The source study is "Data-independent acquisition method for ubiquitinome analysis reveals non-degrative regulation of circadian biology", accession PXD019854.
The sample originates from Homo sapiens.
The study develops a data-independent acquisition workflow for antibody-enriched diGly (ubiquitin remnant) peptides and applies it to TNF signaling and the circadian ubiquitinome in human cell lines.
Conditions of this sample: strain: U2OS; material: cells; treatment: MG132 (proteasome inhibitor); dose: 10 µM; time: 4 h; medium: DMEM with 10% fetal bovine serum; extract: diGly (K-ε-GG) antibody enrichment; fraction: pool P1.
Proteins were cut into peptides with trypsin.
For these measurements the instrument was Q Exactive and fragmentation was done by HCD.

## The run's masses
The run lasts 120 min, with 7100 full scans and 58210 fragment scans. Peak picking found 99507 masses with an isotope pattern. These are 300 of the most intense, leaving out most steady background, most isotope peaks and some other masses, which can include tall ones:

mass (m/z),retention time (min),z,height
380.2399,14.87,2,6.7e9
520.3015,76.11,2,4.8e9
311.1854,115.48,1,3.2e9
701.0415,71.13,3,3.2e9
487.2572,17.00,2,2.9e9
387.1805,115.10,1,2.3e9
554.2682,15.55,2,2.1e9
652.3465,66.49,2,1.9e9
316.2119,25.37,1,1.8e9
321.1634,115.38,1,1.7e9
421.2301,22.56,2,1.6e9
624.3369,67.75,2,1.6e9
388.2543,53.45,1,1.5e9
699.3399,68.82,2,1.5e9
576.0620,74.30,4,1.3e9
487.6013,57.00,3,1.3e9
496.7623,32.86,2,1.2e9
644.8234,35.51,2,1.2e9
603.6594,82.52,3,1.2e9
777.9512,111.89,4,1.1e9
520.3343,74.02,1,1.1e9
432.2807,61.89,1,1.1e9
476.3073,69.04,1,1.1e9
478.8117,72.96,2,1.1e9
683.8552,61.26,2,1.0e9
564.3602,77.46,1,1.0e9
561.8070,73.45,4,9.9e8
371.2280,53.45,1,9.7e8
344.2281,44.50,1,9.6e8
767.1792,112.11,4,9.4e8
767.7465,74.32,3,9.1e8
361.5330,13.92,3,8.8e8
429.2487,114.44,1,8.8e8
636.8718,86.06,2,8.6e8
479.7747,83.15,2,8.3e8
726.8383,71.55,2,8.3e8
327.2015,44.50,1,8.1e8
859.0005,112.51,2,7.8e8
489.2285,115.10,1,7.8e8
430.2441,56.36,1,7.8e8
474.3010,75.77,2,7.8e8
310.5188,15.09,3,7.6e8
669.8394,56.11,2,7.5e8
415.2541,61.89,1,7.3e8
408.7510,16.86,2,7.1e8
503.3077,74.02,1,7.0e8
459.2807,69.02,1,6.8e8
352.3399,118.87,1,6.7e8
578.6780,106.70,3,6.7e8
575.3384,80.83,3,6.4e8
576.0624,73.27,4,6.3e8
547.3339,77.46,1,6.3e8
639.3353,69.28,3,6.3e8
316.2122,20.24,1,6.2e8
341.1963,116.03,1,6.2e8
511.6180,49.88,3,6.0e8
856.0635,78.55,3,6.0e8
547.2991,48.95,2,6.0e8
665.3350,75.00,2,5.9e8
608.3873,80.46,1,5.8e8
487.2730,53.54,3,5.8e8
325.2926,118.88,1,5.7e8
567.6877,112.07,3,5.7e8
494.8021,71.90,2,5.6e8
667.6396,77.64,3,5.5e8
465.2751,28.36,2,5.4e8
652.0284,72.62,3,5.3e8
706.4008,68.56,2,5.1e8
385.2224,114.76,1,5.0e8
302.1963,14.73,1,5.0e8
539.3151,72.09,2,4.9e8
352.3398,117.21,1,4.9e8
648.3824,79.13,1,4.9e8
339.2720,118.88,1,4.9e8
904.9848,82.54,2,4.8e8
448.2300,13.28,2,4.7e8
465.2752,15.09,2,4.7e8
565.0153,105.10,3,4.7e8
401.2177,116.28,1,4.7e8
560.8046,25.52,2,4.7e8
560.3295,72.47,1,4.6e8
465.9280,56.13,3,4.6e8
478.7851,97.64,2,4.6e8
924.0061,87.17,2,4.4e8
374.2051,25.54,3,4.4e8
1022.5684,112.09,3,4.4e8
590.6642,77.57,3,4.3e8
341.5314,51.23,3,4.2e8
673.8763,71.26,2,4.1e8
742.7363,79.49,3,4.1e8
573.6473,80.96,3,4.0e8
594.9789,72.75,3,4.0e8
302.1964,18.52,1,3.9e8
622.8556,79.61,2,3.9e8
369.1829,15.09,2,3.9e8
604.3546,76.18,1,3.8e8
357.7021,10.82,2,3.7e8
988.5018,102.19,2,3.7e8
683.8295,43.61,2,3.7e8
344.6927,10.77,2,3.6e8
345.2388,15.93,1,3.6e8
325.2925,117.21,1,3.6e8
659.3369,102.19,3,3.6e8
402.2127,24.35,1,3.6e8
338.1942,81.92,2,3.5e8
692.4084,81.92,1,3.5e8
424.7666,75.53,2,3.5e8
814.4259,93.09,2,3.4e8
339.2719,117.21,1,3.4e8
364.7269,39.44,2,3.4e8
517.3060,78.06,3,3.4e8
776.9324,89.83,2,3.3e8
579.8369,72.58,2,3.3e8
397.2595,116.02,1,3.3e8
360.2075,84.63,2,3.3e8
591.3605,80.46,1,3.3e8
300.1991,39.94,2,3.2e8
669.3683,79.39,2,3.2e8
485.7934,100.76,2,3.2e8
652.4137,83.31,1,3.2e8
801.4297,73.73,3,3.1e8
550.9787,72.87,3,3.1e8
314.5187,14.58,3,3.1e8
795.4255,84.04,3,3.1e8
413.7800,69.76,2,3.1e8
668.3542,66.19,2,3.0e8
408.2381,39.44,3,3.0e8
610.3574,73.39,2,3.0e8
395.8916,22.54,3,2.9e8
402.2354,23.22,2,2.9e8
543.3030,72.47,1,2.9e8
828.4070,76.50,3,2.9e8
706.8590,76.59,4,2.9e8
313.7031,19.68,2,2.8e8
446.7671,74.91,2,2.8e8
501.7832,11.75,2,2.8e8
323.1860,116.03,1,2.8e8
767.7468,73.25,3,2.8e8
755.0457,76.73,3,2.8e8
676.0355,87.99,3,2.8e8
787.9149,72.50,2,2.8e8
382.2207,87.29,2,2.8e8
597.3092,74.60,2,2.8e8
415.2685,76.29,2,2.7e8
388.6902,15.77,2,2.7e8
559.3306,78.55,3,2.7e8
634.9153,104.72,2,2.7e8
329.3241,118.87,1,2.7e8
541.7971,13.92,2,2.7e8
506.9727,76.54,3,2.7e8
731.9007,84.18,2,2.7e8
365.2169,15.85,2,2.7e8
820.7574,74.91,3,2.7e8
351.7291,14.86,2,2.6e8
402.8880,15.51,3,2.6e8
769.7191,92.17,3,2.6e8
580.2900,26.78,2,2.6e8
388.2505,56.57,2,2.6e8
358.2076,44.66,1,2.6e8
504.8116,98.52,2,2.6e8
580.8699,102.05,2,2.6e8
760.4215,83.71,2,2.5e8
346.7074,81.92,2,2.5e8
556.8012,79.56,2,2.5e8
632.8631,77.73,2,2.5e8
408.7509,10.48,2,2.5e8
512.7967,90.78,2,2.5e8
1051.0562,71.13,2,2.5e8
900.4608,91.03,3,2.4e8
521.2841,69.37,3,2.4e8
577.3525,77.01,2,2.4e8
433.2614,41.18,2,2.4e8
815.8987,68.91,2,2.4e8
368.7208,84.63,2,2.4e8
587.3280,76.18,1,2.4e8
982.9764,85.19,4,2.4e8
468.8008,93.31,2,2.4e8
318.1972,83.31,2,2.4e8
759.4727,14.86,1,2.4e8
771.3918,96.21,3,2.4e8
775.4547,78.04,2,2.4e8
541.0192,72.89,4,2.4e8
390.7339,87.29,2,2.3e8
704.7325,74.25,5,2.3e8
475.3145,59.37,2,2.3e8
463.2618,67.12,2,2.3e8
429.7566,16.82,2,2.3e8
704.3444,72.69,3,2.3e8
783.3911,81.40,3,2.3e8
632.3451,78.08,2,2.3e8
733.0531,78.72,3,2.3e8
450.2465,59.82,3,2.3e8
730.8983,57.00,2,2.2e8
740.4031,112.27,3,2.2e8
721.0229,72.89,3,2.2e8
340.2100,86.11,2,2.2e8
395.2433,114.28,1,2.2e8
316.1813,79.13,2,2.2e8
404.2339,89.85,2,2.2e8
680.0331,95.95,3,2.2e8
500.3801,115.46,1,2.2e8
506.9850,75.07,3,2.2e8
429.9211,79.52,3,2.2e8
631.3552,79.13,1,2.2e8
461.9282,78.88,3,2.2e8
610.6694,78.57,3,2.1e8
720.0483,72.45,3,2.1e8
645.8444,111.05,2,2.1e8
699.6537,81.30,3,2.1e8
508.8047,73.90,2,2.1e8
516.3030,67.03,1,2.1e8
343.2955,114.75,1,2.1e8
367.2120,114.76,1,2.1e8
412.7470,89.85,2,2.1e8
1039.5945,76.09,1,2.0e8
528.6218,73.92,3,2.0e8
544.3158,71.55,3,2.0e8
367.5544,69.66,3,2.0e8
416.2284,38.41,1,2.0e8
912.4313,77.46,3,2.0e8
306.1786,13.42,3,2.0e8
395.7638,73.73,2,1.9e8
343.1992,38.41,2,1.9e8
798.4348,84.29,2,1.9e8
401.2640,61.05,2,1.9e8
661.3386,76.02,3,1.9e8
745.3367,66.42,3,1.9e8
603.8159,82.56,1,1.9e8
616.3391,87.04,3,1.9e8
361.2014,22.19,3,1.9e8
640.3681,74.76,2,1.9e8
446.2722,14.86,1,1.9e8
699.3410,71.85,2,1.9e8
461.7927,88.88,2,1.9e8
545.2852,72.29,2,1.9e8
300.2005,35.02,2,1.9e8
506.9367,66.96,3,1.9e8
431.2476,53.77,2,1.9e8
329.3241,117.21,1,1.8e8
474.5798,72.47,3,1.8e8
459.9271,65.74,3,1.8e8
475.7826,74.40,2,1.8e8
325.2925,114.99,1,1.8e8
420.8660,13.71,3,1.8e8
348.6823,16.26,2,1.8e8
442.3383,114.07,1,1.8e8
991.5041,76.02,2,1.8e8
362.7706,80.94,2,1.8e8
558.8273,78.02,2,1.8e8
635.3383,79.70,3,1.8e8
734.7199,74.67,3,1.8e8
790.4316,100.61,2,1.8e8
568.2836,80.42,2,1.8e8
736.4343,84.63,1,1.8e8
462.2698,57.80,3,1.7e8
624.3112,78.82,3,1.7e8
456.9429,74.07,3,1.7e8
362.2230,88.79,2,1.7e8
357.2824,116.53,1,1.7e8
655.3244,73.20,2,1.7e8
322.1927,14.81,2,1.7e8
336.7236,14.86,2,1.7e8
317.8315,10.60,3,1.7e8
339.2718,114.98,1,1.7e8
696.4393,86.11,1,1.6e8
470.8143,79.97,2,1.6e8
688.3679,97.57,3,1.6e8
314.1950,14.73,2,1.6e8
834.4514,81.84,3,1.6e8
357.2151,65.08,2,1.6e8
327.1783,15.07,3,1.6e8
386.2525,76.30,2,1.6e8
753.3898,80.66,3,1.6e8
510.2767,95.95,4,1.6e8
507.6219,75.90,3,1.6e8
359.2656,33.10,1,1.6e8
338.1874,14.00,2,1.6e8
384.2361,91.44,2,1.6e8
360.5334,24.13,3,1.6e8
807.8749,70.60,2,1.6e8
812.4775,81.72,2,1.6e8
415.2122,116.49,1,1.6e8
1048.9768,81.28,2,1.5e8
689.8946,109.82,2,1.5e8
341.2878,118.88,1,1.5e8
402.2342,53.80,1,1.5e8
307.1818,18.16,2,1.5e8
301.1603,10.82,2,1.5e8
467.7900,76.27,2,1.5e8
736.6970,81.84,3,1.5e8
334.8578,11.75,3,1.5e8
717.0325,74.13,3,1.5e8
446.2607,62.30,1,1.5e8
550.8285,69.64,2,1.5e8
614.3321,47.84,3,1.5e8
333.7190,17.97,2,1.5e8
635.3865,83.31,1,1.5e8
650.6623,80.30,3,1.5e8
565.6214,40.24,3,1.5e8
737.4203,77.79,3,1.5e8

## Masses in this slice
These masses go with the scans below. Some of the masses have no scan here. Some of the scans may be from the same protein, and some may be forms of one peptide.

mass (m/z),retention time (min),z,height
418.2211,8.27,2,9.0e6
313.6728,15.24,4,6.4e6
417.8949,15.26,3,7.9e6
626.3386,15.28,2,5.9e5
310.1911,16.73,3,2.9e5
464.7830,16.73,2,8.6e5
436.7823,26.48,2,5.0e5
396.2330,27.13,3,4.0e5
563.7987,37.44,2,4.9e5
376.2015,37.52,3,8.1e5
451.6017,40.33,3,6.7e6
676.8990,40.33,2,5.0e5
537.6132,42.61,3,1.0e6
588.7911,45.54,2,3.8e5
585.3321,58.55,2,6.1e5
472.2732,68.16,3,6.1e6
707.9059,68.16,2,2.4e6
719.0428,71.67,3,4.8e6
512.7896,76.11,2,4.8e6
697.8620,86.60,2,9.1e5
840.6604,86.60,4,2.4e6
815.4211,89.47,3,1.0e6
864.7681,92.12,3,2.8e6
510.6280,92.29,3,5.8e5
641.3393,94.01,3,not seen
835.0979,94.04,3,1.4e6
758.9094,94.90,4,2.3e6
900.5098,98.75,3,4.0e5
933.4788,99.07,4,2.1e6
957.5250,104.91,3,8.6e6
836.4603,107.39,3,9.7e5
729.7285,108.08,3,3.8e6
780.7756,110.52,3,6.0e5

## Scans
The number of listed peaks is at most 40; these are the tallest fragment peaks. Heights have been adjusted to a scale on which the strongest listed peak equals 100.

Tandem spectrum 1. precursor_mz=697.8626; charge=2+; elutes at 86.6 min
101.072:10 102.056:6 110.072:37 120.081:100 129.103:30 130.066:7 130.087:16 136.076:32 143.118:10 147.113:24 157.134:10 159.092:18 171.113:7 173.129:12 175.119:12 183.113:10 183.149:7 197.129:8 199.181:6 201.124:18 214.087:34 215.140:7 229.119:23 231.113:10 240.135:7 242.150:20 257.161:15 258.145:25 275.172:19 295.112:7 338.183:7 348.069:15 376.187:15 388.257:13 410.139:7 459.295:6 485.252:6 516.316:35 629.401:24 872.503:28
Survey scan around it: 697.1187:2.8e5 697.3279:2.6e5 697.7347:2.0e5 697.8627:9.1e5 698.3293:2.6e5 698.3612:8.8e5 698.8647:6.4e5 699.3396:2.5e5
First choice: LDFM(ox)GWLGAIQK
Probability: 99%
Assignments:
imm Q: 101.072
imm F: 120.081
y1-H2O: 129.103
y1-NH3: 130.087
int(LG-CO): 143.118
y1: 147.113
imm W: 159.092
int(LG): 171.113
a2: 201.124
b2: 229.119
int(IQ): 242.150
y2-H2O: 257.161
y2-NH3: 258.145
y2: 275.172
int(FM(ox)): 295.112
b3: 376.187
y3: 388.257
int(DFM(ox)): 410.139
y4: 459.295
y5: 516.316
y6: 629.401
y8: 872.503

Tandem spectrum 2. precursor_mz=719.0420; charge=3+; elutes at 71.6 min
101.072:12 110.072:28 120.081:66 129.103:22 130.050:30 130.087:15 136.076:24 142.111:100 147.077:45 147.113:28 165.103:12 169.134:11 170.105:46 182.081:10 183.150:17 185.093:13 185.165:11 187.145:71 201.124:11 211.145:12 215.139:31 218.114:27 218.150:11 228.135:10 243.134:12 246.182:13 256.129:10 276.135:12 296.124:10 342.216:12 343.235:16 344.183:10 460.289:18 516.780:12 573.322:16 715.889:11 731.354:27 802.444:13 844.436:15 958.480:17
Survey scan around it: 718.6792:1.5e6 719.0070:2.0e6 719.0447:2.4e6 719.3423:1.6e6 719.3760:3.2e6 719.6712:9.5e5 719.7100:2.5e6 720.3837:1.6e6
First choice: LPSAVK(gg)VDC(cam)LNINC(cam)NPVK
Probability: 90%
Assignments:
y1-H2O: 129.103
y1-NH3: 130.087
y1: 147.113
a2: 183.150
b2: 211.145
y2: 246.182
y3: 343.235
y6: 731.354
y7: 844.436
y8: 958.480

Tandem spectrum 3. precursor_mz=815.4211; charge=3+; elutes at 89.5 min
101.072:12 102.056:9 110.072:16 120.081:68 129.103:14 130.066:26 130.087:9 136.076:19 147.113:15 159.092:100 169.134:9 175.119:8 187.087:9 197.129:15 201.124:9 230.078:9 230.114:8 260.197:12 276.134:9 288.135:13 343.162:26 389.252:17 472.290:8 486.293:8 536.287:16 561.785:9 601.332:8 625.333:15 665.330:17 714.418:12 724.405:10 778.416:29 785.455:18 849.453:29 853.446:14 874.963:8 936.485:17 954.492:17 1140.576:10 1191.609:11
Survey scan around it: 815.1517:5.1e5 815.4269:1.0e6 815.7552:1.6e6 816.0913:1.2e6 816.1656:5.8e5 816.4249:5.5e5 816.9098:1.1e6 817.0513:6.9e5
First choice: VPLSNNVETWLNDLALEM(ox)K(gg)K
Probability: 99%
Assignments:
imm E: 102.056
y1-H2O: 129.103
y1-NH3: 130.087
y1: 147.113
imm W: 159.092
a2: 169.134
b2: 197.129
int(LS): 201.124
int(ND): 230.078
int(TW): 288.135
int(NVE): 343.162
y2: 389.252
y3-CH4SO: 472.290
y3: 536.287
y4-CH4SO: 601.332
b6: 625.333
y4: 665.330
y5-CH4SO: 714.418
b7: 724.405
y5: 778.416
y6-CH4SO: 785.455
y6: 849.453
b8: 853.446
b9-H2O: 936.485
b9: 954.492
b10: 1140.576
y9: 1191.609

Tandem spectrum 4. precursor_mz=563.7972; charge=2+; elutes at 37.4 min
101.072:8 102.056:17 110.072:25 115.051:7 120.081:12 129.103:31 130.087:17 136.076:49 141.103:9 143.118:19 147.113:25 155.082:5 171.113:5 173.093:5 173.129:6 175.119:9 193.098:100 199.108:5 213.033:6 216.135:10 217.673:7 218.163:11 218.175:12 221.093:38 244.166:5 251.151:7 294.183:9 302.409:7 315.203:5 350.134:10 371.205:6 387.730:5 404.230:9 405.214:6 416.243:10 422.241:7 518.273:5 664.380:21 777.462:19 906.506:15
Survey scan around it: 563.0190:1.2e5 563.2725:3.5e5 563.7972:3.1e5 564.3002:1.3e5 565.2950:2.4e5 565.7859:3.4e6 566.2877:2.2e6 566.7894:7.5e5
First choice: GYELK(gg)QFK
Probability: 99%
Assignments:
imm Q: 101.072
imm E: 102.056
imm F: 120.081
y1-H2O: 129.103
y1-NH3: 130.087
imm Y: 136.076
y1: 147.113
a2: 193.098
b2: 221.093
y2: 294.183
b3: 350.134
int(K(gg)Q): 371.205
y3-H2O: 404.230
y3-NH3: 405.214
y3: 422.241
int(K(gg)QF): 518.273
y4: 664.380
y5: 777.462
y6: 906.506

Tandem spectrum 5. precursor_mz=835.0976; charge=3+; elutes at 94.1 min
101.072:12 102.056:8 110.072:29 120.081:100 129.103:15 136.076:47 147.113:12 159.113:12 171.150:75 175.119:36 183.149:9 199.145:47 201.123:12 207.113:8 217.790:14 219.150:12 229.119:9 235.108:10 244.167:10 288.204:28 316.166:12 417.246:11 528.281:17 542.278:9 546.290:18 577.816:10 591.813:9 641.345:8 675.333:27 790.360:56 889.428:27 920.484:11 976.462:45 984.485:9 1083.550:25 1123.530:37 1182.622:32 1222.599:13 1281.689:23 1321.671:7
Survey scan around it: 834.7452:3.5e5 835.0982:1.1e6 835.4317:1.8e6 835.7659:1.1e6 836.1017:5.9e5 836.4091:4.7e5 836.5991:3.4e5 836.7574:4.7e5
First choice: VVEDLINHYVVVFSVDEEELR
Probability: 99%
Assignments:
imm E: 102.056
imm H: 110.072
imm F: 120.081
imm Y: 136.076
a2: 171.150
y1: 175.119
b2: 199.145
int(VE-CO): 201.123
int(FS-CO): 207.113
int(VE): 229.119
int(FS): 235.108
y2: 288.204
y3: 417.246
y4-H2O: 528.281
b9++: 542.278
y4: 546.290
b10++: 591.813
b11++: 641.345
y5: 675.333
y6: 790.360
y7: 889.428
b8: 920.484
y8: 976.462
b9: 1083.550
y9: 1123.530
b10: 1182.622
y10: 1222.599
b11: 1281.689
y11: 1321.671

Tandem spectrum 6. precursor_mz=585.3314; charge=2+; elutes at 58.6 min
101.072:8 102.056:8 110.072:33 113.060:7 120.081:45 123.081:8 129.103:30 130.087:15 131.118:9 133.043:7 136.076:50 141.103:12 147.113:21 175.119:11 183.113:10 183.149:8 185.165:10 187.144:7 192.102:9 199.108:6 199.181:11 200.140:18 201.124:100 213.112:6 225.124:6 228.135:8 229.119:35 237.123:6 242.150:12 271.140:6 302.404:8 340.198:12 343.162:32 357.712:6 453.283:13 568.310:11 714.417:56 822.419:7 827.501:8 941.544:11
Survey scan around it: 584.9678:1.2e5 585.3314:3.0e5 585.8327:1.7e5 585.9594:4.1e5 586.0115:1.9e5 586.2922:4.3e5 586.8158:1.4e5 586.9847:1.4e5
First choice: DINLPK(gg)LDK
Probability: 99%
Assignments:
y1-H2O: 129.103
y1-NH3: 130.087
y1: 147.113
int(IN-CO): 200.140
a2: 201.124
int(IN): 228.135
b2: 229.119
int(PK(gg)): 340.198
b3: 343.162
y5++: 357.712
int(LPK(gg)): 453.283
int(PK(gg)LD): 568.310
y5: 714.417
y6: 827.501
y7: 941.544

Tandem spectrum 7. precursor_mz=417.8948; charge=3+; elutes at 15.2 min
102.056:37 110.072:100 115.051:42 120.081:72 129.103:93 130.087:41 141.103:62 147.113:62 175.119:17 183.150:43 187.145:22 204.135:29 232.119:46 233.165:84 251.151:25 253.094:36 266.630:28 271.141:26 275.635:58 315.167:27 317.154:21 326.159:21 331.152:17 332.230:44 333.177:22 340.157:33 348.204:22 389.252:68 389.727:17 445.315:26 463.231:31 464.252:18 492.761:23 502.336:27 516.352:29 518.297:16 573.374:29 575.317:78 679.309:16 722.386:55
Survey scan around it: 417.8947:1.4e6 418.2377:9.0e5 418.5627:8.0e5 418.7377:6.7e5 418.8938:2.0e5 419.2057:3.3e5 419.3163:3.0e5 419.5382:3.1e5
First choice: TYEREALK(gg)K
Probability: 99%
Assignments:
imm E: 102.056
y1-H2O: 129.103
y1-NH3: 130.087
y1: 147.113
b4-H2O++: 266.630
b4++: 275.635
b5-H2O++: 331.152
b5++: 340.157
y2: 389.252
y3: 502.336
y4: 573.374
b5: 679.309

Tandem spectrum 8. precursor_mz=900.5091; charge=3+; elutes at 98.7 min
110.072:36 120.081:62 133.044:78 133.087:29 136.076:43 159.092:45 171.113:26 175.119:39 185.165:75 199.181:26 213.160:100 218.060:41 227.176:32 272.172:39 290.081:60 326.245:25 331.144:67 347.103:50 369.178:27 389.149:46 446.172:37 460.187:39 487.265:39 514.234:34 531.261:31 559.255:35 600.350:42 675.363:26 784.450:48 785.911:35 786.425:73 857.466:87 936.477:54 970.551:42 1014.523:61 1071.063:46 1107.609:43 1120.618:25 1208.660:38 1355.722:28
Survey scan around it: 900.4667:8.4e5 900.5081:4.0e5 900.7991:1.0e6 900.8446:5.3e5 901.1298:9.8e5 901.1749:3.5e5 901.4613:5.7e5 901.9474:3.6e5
First choice: LVLAGGPLGLM(ox)QAVLDHTIPYLHVR
Probability: 60%
Assignments:
imm H: 110.072
imm Y: 136.076
y1: 175.119
a2: 185.165
b2: 213.160
b3: 326.245
y6: 784.450
Likely co-fragmented peptide: LGC(cam)EVLGVSVDSQFTHLAWINTPR (3+), giving b2 171.113, y2 272.172, b3 331.144, b4 460.187, y4 487.265, b5 559.255, y5 600.350, y6 786.425, y7 857.466, y8 970.551, b10 1014.523, y9 1107.609, y10 1208.660, y11 1355.722

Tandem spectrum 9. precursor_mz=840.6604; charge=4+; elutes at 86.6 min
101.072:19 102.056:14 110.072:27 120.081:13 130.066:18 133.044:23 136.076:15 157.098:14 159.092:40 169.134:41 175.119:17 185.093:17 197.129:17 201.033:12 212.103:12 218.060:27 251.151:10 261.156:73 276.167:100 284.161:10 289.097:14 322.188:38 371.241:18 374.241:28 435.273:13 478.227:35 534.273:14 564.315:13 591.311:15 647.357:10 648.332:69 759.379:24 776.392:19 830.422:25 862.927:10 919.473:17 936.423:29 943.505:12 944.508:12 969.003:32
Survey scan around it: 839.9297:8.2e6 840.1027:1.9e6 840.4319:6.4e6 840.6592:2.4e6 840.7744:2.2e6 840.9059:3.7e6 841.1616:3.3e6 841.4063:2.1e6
First choice: ALHLEQYTGLFEQHGLVWATEC(cam)QGLSDTR
Probability: 90%
Assignments:
imm Q: 101.072
imm E: 102.056
imm H: 110.072
imm F: 120.081
imm C(cam): 133.044
imm Y: 136.076
imm W: 159.092
y1: 175.119
int(LH): 251.151
y2: 276.167
int(C(cam)Q): 289.097
b3: 322.188
b4: 435.273
y4: 478.227
b5: 564.315
y5: 591.311
y6: 648.332
y7: 776.392
b15++: 862.927
b16++: 919.473
y8: 936.423
b17++: 969.003

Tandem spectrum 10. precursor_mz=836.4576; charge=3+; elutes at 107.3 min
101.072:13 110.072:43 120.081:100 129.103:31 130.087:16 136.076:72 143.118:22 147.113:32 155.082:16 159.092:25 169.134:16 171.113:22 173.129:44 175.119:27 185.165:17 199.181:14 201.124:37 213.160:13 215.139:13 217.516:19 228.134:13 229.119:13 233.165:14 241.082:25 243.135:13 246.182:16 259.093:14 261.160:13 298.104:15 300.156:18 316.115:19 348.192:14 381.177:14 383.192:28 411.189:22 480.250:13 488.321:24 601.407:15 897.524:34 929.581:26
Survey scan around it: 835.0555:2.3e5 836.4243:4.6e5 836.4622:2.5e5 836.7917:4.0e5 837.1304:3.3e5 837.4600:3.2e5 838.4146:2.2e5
First choice: EEGLEVGPPEVLDTLSQLLK(gg)VK
Probability: 90%
Assignments:
imm Q: 101.072
y1-H2O: 129.103
y1-NH3: 130.087
y1: 147.113
b2-H2O: 241.082
y2: 246.182
b2: 259.093
b3-H2O: 298.104
int(EGL): 300.156
b3: 316.115
int(GPPE): 381.177
int(EVGP): 383.192
b4-H2O: 411.189
y3: 488.321
y4: 601.407
y15++: 897.524
y7: 929.581

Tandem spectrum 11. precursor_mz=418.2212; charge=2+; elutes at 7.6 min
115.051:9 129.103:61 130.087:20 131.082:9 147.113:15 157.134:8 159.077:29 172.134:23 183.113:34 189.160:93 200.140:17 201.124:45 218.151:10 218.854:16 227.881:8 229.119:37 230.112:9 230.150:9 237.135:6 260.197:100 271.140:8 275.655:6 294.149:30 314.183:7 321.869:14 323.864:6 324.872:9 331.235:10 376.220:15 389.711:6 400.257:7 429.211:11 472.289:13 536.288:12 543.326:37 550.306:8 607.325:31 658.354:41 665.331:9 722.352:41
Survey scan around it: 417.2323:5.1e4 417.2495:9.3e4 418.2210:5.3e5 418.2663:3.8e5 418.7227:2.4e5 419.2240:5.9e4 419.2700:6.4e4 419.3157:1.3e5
First choice: none found

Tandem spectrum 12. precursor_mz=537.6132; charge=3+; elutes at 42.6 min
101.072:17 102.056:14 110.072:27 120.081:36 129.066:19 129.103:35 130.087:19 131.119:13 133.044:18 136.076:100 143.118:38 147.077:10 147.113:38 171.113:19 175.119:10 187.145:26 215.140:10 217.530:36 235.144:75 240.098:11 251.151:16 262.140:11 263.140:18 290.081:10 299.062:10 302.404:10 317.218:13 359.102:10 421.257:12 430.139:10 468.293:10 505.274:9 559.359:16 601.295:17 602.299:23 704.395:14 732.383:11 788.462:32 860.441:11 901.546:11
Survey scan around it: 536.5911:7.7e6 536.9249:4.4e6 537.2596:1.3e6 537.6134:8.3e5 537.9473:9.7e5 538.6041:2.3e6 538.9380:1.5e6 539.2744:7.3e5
First choice: YVEC(cam)SALTQK(gg)GLK
Probability: 99%
Assignments:
imm Q: 101.072
imm E: 102.056
y1-H2O: 129.103
y1-NH3: 130.087
imm C(cam): 133.044
imm Y: 136.076
y1: 147.113
a2: 235.144
b2: 263.140
y3: 317.218
y4: 559.359
y6: 788.462
y7: 901.546

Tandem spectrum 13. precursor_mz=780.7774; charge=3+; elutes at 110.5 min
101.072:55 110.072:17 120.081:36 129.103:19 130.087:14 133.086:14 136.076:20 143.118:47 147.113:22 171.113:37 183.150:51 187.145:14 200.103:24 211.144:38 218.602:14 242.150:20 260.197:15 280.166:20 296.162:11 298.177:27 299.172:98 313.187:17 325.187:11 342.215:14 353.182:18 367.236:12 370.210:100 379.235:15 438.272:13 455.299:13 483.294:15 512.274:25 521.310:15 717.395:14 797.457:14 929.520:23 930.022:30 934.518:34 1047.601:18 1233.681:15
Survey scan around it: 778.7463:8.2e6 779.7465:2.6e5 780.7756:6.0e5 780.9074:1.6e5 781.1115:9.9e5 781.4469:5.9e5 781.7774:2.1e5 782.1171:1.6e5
First choice: GLQAIPLSVDLWIHYINFLK
Probability: 99%
Assignments:
imm Q: 101.072
imm H: 110.072
imm F: 120.081
y1-H2O: 129.103
y1-NH3: 130.087
imm Y: 136.076
a2: 143.118
y1: 147.113
b2: 171.113
int(IP-CO): 183.150
int(QA): 200.103
int(IP): 211.144
int(LQ): 242.150
y2: 260.197
int(PLS-H2O): 280.166
int(PLS): 298.177
b3: 299.172
int(LQA): 313.187
a4: 342.215
b4-NH3: 353.182
b4: 370.210
a5: 455.299
b5: 483.294
int(PLSVD): 512.274
y4: 521.310
y6: 797.457
y15++: 929.520
y15++ M+1: 930.022
y7: 934.518
y8: 1047.601
y9: 1233.681

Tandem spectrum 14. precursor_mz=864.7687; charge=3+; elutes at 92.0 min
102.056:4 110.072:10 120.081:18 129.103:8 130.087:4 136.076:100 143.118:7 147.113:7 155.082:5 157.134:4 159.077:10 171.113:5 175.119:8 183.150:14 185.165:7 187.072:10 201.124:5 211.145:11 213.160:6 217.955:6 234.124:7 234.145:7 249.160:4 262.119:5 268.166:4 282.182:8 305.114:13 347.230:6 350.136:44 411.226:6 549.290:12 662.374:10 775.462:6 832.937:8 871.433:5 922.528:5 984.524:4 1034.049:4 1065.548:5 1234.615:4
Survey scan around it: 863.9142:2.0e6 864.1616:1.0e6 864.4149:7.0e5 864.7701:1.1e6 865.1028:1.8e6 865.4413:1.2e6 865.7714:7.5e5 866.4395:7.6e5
First choice: DAYLPLAESASK(gg)M(ox)YFIISDLSK
Probability: 90%
Assignments:
imm E: 102.056
imm F: 120.081
y1-H2O: 129.103
y1-NH3: 130.087
imm Y: 136.076
y1: 147.113
a2: 159.077
int(LP-CO): 183.150
b2: 187.072
int(IS): 201.124
int(LP): 211.145
y2: 234.145
int(PLA): 282.182
y3: 347.230
b3: 350.136
int(PLAE): 411.226
y5: 549.290
y6: 662.374
y7: 775.462
y8: 922.528
y18++: 1065.548
Likely co-fragmented peptide: GPIVESYIGFIESYR (2+), giving b2 155.082, y1 175.119, b3 268.166, y7 871.433, y8 984.524, y10 1234.615

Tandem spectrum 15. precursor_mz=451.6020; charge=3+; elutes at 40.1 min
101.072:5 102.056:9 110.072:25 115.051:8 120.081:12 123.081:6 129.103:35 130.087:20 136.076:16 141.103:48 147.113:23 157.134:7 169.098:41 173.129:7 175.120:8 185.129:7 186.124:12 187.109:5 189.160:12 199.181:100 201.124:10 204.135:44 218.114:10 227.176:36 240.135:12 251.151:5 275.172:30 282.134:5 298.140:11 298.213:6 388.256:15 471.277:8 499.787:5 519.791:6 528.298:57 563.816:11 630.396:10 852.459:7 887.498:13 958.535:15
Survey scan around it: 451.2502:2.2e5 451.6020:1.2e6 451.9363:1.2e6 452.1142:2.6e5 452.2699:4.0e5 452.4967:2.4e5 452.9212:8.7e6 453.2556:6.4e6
First choice: IIAPAEQK(gg)IAGK
Probability: 99%
Assignments:
imm Q: 101.072
imm E: 102.056
y1-H2O: 129.103
y1-NH3: 130.087
int(AP-CO): 141.103
y1: 147.113
int(IA-CO): 157.134
int(AP): 169.098
int(IA): 185.129
y2-H2O: 186.124
y2-NH3: 187.109
a2: 199.181
y2: 204.135
b2: 227.176
int(APA): 240.135
y3: 275.172
int(PAE): 298.140
b3: 298.213
y4: 388.256
y9++: 528.298
y10++: 563.816
y5: 630.396
y7: 887.498
y8: 958.535

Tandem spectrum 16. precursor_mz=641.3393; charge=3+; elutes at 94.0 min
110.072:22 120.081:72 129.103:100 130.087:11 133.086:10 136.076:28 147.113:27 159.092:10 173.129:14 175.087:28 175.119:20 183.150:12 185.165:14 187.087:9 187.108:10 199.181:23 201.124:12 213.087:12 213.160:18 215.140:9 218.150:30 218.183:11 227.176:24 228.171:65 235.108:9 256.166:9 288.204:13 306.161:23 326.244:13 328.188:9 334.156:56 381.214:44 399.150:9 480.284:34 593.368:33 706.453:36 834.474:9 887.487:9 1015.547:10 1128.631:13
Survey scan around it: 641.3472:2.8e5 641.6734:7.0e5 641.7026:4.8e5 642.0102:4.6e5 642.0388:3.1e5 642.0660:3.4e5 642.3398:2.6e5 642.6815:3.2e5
First choice: FWITNGPDADVLIVYAK
Probability: 90%
Assignments:
imm F: 120.081
y1-H2O: 129.103
y1-NH3: 130.087
imm Y: 136.076
y1: 147.113
imm W: 159.092
int(VL-CO): 185.165
int(LI-CO): 199.181
y2-NH3: 201.124
int(PD): 213.087
int(VL): 213.160
int(IT): 215.140
y2: 218.150
int(LI): 227.176
int(YA): 235.108
a2: 306.161
int(VLI): 326.244
int(DVL): 328.188
b2: 334.156
y3: 381.214
int(PDAD): 399.150
y4: 480.284
y5: 593.368
y6: 706.453

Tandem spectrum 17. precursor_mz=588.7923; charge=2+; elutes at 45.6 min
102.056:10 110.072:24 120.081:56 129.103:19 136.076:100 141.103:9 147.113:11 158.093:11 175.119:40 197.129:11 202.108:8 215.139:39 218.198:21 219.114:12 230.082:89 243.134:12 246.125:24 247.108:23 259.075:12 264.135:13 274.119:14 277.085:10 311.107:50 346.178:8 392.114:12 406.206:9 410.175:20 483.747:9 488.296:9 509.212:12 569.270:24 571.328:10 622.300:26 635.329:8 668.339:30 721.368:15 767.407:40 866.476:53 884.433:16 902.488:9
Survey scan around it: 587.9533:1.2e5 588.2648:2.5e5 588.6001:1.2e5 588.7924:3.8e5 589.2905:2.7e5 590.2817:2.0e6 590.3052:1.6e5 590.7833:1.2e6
First choice: YM(ox)VVVYSSGR
Probability: 99%
Assignments:
imm Y: 136.076
y1-NH3: 158.093
y1: 175.119
b2-CH4SO: 247.108
b2: 311.107
b3-CH4SO: 346.178
y4: 406.206
b3: 410.175
y5: 569.270
y6: 668.339
y7: 767.407
y8: 866.476

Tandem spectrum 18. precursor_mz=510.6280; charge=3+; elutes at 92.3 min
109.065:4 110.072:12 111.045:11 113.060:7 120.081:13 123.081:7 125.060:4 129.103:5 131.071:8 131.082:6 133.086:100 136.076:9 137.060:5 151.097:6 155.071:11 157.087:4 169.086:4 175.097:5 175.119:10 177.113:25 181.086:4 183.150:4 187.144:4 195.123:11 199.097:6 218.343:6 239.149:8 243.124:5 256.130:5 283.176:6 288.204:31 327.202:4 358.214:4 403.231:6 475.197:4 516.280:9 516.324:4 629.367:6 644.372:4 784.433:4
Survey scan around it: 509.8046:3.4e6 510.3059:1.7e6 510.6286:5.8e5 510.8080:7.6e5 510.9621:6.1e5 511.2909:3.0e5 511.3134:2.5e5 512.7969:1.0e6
First choice: (cam)-TPFLLVGTQIDLR
Probability: 70%
Assignments:
imm F: 120.081
a1: 131.082
y1: 175.119
b2: 256.130
y2: 288.204
int(PFL): 358.214
y3: 403.231
b4: 516.280
b5: 629.367
y5: 644.372
y7-H2O: 784.433

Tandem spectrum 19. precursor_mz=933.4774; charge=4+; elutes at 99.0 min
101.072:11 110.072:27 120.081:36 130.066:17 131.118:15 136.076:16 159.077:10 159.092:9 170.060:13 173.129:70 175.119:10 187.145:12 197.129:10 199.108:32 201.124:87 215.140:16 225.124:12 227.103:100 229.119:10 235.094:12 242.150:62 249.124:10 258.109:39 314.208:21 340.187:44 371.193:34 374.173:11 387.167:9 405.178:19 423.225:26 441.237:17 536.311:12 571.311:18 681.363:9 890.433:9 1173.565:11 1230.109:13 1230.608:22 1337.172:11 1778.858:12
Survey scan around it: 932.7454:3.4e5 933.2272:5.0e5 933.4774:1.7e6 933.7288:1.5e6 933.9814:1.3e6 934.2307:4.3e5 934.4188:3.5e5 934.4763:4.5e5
First choice: SIIQEFPEITILTTEVHPVAPTHFGQK(gg)YFGTD picked at isotope +1
Probability: 90%
Assignments:
imm Q: 101.072
imm H: 110.072
imm F: 120.081
imm Y: 136.076
a2: 173.129
b2: 201.124
y2: 235.094
b3: 314.208
int(PEI): 340.187
int(IQE): 371.193
int(EFP): 374.173
int(QEF-H2O): 387.167
int(QEF): 405.178
int(PEIT): 441.237
b5: 571.311
y20++: 1173.565
y21++: 1230.109
y21++ M+1: 1230.608
y23++: 1337.172
y15: 1778.858

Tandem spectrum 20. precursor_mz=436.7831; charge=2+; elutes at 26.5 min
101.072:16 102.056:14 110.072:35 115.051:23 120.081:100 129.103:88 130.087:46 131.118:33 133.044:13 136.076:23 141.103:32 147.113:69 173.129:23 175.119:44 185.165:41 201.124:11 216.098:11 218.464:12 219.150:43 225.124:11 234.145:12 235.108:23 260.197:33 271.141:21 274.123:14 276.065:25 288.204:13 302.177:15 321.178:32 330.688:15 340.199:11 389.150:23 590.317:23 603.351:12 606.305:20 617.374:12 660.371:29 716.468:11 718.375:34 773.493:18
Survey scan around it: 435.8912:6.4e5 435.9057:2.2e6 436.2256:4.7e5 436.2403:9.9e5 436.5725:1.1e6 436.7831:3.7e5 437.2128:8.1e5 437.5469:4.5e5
First choice: VGK(gg)LTLK
Probability: 75%
Other candidates: VGSQLKLK, probability 5%
The evidence is split between these peptides.
Assignments for the first candidate:
a2: 129.103
y1-NH3: 130.087
y1: 147.113
y2: 260.197
y5: 716.468
y6: 773.493

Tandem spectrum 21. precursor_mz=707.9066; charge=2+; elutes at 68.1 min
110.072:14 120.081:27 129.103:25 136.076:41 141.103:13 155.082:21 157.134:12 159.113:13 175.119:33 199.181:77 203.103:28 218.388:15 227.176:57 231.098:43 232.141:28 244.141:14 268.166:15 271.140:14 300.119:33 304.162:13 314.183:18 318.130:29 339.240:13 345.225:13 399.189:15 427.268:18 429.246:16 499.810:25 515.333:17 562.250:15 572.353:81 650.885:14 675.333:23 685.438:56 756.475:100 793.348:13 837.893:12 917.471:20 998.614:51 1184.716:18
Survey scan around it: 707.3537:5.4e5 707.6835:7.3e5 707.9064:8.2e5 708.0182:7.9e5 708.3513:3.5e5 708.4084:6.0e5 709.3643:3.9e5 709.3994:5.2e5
First choice: TESVK(gg)ALGGLLGR
Probability: 99%
Assignments:
y1: 175.119
int(LL-CO): 199.181
a2: 203.103
int(LL): 227.176
b2: 231.098
y2: 232.141
b3-H2O: 300.119
int(K(gg)A): 314.183
b3: 318.130
y3: 345.225
b4-H2O: 399.189
int(K(gg)AL): 427.268
int(SVK(gg)): 429.246
y9++: 499.810
y5: 515.333
y6: 572.353
y7: 685.438
y8: 756.475
y9: 998.614
y11: 1184.716

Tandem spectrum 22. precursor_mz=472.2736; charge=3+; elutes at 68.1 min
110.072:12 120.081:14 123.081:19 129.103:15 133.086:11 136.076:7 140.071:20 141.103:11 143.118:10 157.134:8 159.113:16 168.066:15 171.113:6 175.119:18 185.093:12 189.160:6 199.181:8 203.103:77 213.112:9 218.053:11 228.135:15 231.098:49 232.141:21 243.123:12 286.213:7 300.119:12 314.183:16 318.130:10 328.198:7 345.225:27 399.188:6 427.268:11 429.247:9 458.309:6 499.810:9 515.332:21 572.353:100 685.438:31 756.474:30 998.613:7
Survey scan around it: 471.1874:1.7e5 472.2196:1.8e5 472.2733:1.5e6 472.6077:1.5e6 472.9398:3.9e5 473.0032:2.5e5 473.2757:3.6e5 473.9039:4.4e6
Same neutral mass as scan 21, in a different charge state and at about the same time. Recurring here: scan 21's y2, y3, y5, y6, y7, y8, y9 and y9++.
First choice: TESVK(gg)ALGGLLGR
Probability: 99%
Assignments:
int(LG-CO): 143.118
int(LG): 171.113
y1: 175.119
a2: 203.103
int(LGG): 228.135
b2: 231.098
y2: 232.141
b3-H2O: 300.119
int(K(gg)A): 314.183
b3: 318.130
y3-NH3: 328.198
y3: 345.225
b4-H2O: 399.188
int(K(gg)AL): 427.268
int(SVK(gg)): 429.247
y4: 458.309
y9++: 499.810
y5: 515.332
y6: 572.353
y7: 685.438
y8: 756.474
y9: 998.613

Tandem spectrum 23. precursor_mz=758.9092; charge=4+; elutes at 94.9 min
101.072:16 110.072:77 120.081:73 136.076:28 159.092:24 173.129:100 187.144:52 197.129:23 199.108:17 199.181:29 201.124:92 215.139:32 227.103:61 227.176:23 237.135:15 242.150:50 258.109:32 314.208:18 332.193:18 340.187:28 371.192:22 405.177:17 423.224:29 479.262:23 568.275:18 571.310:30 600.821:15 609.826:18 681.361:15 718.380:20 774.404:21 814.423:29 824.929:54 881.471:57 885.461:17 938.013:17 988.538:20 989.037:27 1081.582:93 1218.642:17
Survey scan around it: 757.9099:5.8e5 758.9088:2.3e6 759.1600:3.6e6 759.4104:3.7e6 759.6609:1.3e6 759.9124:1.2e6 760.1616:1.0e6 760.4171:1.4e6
First choice: SIIQEFPEITILTTEVHPVAPTHFGQK
Probability: 99%
Assignments:
imm Q: 101.072
imm H: 110.072
imm F: 120.081
a2: 173.129
int(IT-CO): 187.144
int(PV): 197.129
int(PT): 199.108
int(II-CO): 199.181
b2: 201.124
int(IT): 215.139
int(PE): 227.103
int(II): 227.176
int(VH): 237.135
int(IQ): 242.150
int(QE): 258.109
b3: 314.208
y3: 332.193
int(PEI): 340.187
int(IQE): 371.192
int(QEF): 405.177
y4: 479.262
b5: 571.310
y11-H2O++: 600.821
y11++: 609.826
b6: 718.380
y14++: 774.404
y7: 814.423
y15++: 824.929
y16++: 881.471
y8: 885.461
y17++: 938.013
y18++: 988.538
y18++ M+1: 989.037
y10: 1081.582
y11: 1218.642

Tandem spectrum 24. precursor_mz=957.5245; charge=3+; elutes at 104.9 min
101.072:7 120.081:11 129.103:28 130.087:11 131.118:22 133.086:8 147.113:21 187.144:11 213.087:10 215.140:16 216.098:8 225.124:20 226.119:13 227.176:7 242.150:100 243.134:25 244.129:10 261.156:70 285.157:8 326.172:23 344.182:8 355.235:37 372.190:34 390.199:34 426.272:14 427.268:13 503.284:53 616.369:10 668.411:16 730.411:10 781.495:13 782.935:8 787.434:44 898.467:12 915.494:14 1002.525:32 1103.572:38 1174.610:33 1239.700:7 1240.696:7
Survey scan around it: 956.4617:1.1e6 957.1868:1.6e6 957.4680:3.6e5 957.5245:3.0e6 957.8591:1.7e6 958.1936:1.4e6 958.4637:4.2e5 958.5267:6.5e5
First choice: IQLAK(gg)LEESLLETLATSQGNILENK picked at isotope +1
Probability: 99%
Assignments:
imm Q: 101.072
y1-H2O: 129.103
y1-NH3: 130.087
y1: 147.113
int(TL-CO): 187.144
int(TL): 215.140
int(SQ): 216.098
b2-NH3: 225.124
int(LL): 227.176
b2: 242.150
int(LE): 243.134
y2-NH3: 244.129
y2: 261.156
int(GNI): 285.157
int(LET-H2O): 326.172
int(LET): 344.182
b3: 355.235
y3-H2O: 372.190
y3: 390.199
b4: 426.272
int(LAK(gg)): 427.268
y4: 503.284
y5: 616.369
b5: 668.411
y6: 730.411
b6: 781.495
b13-H2O++: 782.935
y7: 787.434
y8-NH3: 898.467
y8: 915.494
y9: 1002.525
y10: 1103.572
y11: 1174.610
b10: 1239.700
b22++: 1240.696

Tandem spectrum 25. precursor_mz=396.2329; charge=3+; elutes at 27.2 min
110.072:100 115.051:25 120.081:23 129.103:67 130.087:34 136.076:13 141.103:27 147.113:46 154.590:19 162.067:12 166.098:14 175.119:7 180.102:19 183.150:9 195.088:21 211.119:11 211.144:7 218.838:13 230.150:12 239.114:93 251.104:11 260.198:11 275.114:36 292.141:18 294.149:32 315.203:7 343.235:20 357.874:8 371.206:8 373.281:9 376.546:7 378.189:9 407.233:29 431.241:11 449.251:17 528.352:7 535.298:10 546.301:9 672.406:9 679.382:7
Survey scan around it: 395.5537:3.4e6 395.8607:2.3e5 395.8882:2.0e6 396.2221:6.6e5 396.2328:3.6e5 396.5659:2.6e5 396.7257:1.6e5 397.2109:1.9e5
First choice: K(gg)AGEQSVLLK
Probability: 50%
Assignments:
y1-H2O: 129.103
y1-NH3: 130.087
y1: 147.113
y2: 260.198
b3: 371.206
y3: 373.281

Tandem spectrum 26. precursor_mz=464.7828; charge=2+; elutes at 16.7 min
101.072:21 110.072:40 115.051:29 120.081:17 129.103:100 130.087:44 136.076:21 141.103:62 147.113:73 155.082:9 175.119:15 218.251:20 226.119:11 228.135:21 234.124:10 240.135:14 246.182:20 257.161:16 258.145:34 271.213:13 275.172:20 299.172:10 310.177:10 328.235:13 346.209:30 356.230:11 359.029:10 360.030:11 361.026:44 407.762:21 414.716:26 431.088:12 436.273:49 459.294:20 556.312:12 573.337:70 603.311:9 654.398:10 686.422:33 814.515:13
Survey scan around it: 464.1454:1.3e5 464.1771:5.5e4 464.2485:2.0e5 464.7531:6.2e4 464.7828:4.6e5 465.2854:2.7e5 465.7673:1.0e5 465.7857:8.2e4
First choice: K(gg)LNLAQK
Probability: 99%
Assignments:
imm Q: 101.072
y1-H2O: 129.103
y1-NH3: 130.087
y1: 147.113
y2-H2O: 257.161
y2-NH3: 258.145
y2: 275.172
int(NLA): 299.172
a2: 328.235
y3: 346.209
b2: 356.230
y4: 459.294
y5-NH3: 556.312
y5: 573.337
b5: 654.398
y6: 686.422

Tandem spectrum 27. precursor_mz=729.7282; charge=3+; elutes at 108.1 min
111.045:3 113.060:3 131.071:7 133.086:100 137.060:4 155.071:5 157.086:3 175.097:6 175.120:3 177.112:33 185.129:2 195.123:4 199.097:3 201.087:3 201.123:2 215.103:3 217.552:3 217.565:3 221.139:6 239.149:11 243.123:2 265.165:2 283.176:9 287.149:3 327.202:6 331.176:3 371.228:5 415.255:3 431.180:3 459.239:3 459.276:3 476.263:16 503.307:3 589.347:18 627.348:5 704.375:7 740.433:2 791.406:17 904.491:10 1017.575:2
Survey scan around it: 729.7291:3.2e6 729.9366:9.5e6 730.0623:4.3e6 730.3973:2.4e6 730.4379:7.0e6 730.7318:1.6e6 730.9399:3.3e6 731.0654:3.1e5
First choice: VDDTIK(gg)IAEALLSDLPGFR
Probability: 99%
Assignments:
y1: 175.120
b2: 215.103
b4: 431.180
y4-NH3: 459.239
y4: 476.263
y5: 589.347
y6: 704.375
y7: 791.406
y8: 904.491
y9: 1017.575

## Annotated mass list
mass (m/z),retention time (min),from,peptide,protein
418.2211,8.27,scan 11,no label,-
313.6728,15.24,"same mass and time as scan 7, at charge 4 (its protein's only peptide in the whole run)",TYEREALK(gg)K,TJP3 (rests on one peptide)
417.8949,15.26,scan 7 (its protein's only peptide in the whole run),TYEREALK(gg)K,TJP3 (rests on one peptide)
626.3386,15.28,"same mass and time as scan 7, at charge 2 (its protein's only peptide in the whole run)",TYEREALK(gg)K,TJP3 (rests on one peptide)
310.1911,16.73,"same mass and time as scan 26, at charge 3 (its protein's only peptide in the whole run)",K(gg)LNLAQK,NUB1 (rests on one peptide)
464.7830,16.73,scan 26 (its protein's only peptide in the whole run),K(gg)LNLAQK,NUB1 (rests on one peptide)
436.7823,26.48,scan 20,VGK(gg)LTLK (uncertain),"RUVBL2, if the peptide is right"
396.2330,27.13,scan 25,K(gg)AGEQSVLLK (uncertain),"DYNC2H1, if the peptide is right"
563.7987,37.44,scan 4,GYELK(gg)QFK,DYNC2H1
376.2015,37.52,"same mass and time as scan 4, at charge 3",GYELK(gg)QFK,DYNC2H1
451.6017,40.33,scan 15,IIAPAEQK(gg)IAGK,DYNC2H1
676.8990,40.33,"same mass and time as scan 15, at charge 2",IIAPAEQK(gg)IAGK,DYNC2H1
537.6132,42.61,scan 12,YVEC(cam)SALTQK(gg)GLK,CDC42 (or a close relative)
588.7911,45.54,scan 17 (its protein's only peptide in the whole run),YM(ox)VVVYSSGR,SSH1 (rests on one peptide)
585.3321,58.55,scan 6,DINLPK(gg)LDK,DYNC2H1
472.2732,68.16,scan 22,TESVK(gg)ALGGLLGR,DYNC2H1
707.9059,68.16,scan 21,TESVK(gg)ALGGLLGR,DYNC2H1
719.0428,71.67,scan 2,LPSAVK(gg)VDC(cam)LNINC(cam)NPVK,DYNC2H1
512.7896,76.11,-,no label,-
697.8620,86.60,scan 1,LDFM(ox)GWLGAIQK,ARAP1
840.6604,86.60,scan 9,ALHLEQYTGLFEQHGLVWATEC(cam)QGLSDTR,ARAP1
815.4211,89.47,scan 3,VPLSNNVETWLNDLALEM(ox)K(gg)K,DYNC2H1
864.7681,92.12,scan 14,DAYLPLAESASK(gg)M(ox)YFIISDLSK,DYNC2H1
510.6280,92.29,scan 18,(cam)-TPFLLVGTQIDLR (uncertain),"CDC42, if the peptide is right"
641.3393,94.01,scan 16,FWITNGPDADVLIVYAK,IVD
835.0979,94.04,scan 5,VVEDLINHYVVVFSVDEEELR,ARAP1
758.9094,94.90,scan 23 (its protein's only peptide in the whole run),SIIQEFPEITILTTEVHPVAPTHFGQK,UPRT (rests on one peptide)
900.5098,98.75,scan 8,LVLAGGPLGLM(ox)QAVLDHTIPYLHVR (uncertain),"IVD, if the peptide is right"
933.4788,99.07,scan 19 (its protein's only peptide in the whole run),SIIQEFPEITILTTEVHPVAPTHFGQK(gg)YFGTD picked at isotope +1,UPRT (rests on one peptide)
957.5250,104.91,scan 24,IQLAK(gg)LEESLLETLATSQGNILENK picked at isotope +1,DYNC2H1
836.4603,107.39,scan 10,EEGLEVGPPEVLDTLSQLLK(gg)VK,MYO9B
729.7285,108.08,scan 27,VDDTIK(gg)IAEALLSDLPGFR,DYNC2H1
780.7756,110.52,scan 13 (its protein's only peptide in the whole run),GLQAIPLSVDLWIHYINFLK,PRPF39 (rests on one peptide)

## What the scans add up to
- Scans 1, 5 and 9: 3 peptides of Arf-GAP with Rho-GAP domain, ANK repeat and PH domain-containing protein 1 (ARAP1, Q96P48). These scans cover residues 17-45, 940-951 and 1127-1147 of its 1450 residues.
- Scans 2, 3, 4, 6, 14, 15, 21, 22, 24 and 27: 9 peptides of Cytoplasmic dynein 2 heavy chain 1 (DYNC2H1, Q8NCM8). These scans cover residues 391-402, 496-514, 899-916, 1490-1509, 1696-1708, 2360-2368, 2684-2691, 3431-3455 and 3490-3511 of its 4307 residues. Scan 25 may belong here too.
- Scans 19 and 23: 2 peptides of Uracil phosphoribosyltransferase homolog (UPRT, Q96BW1). These scans cover residues 278-309 of its 309 residues.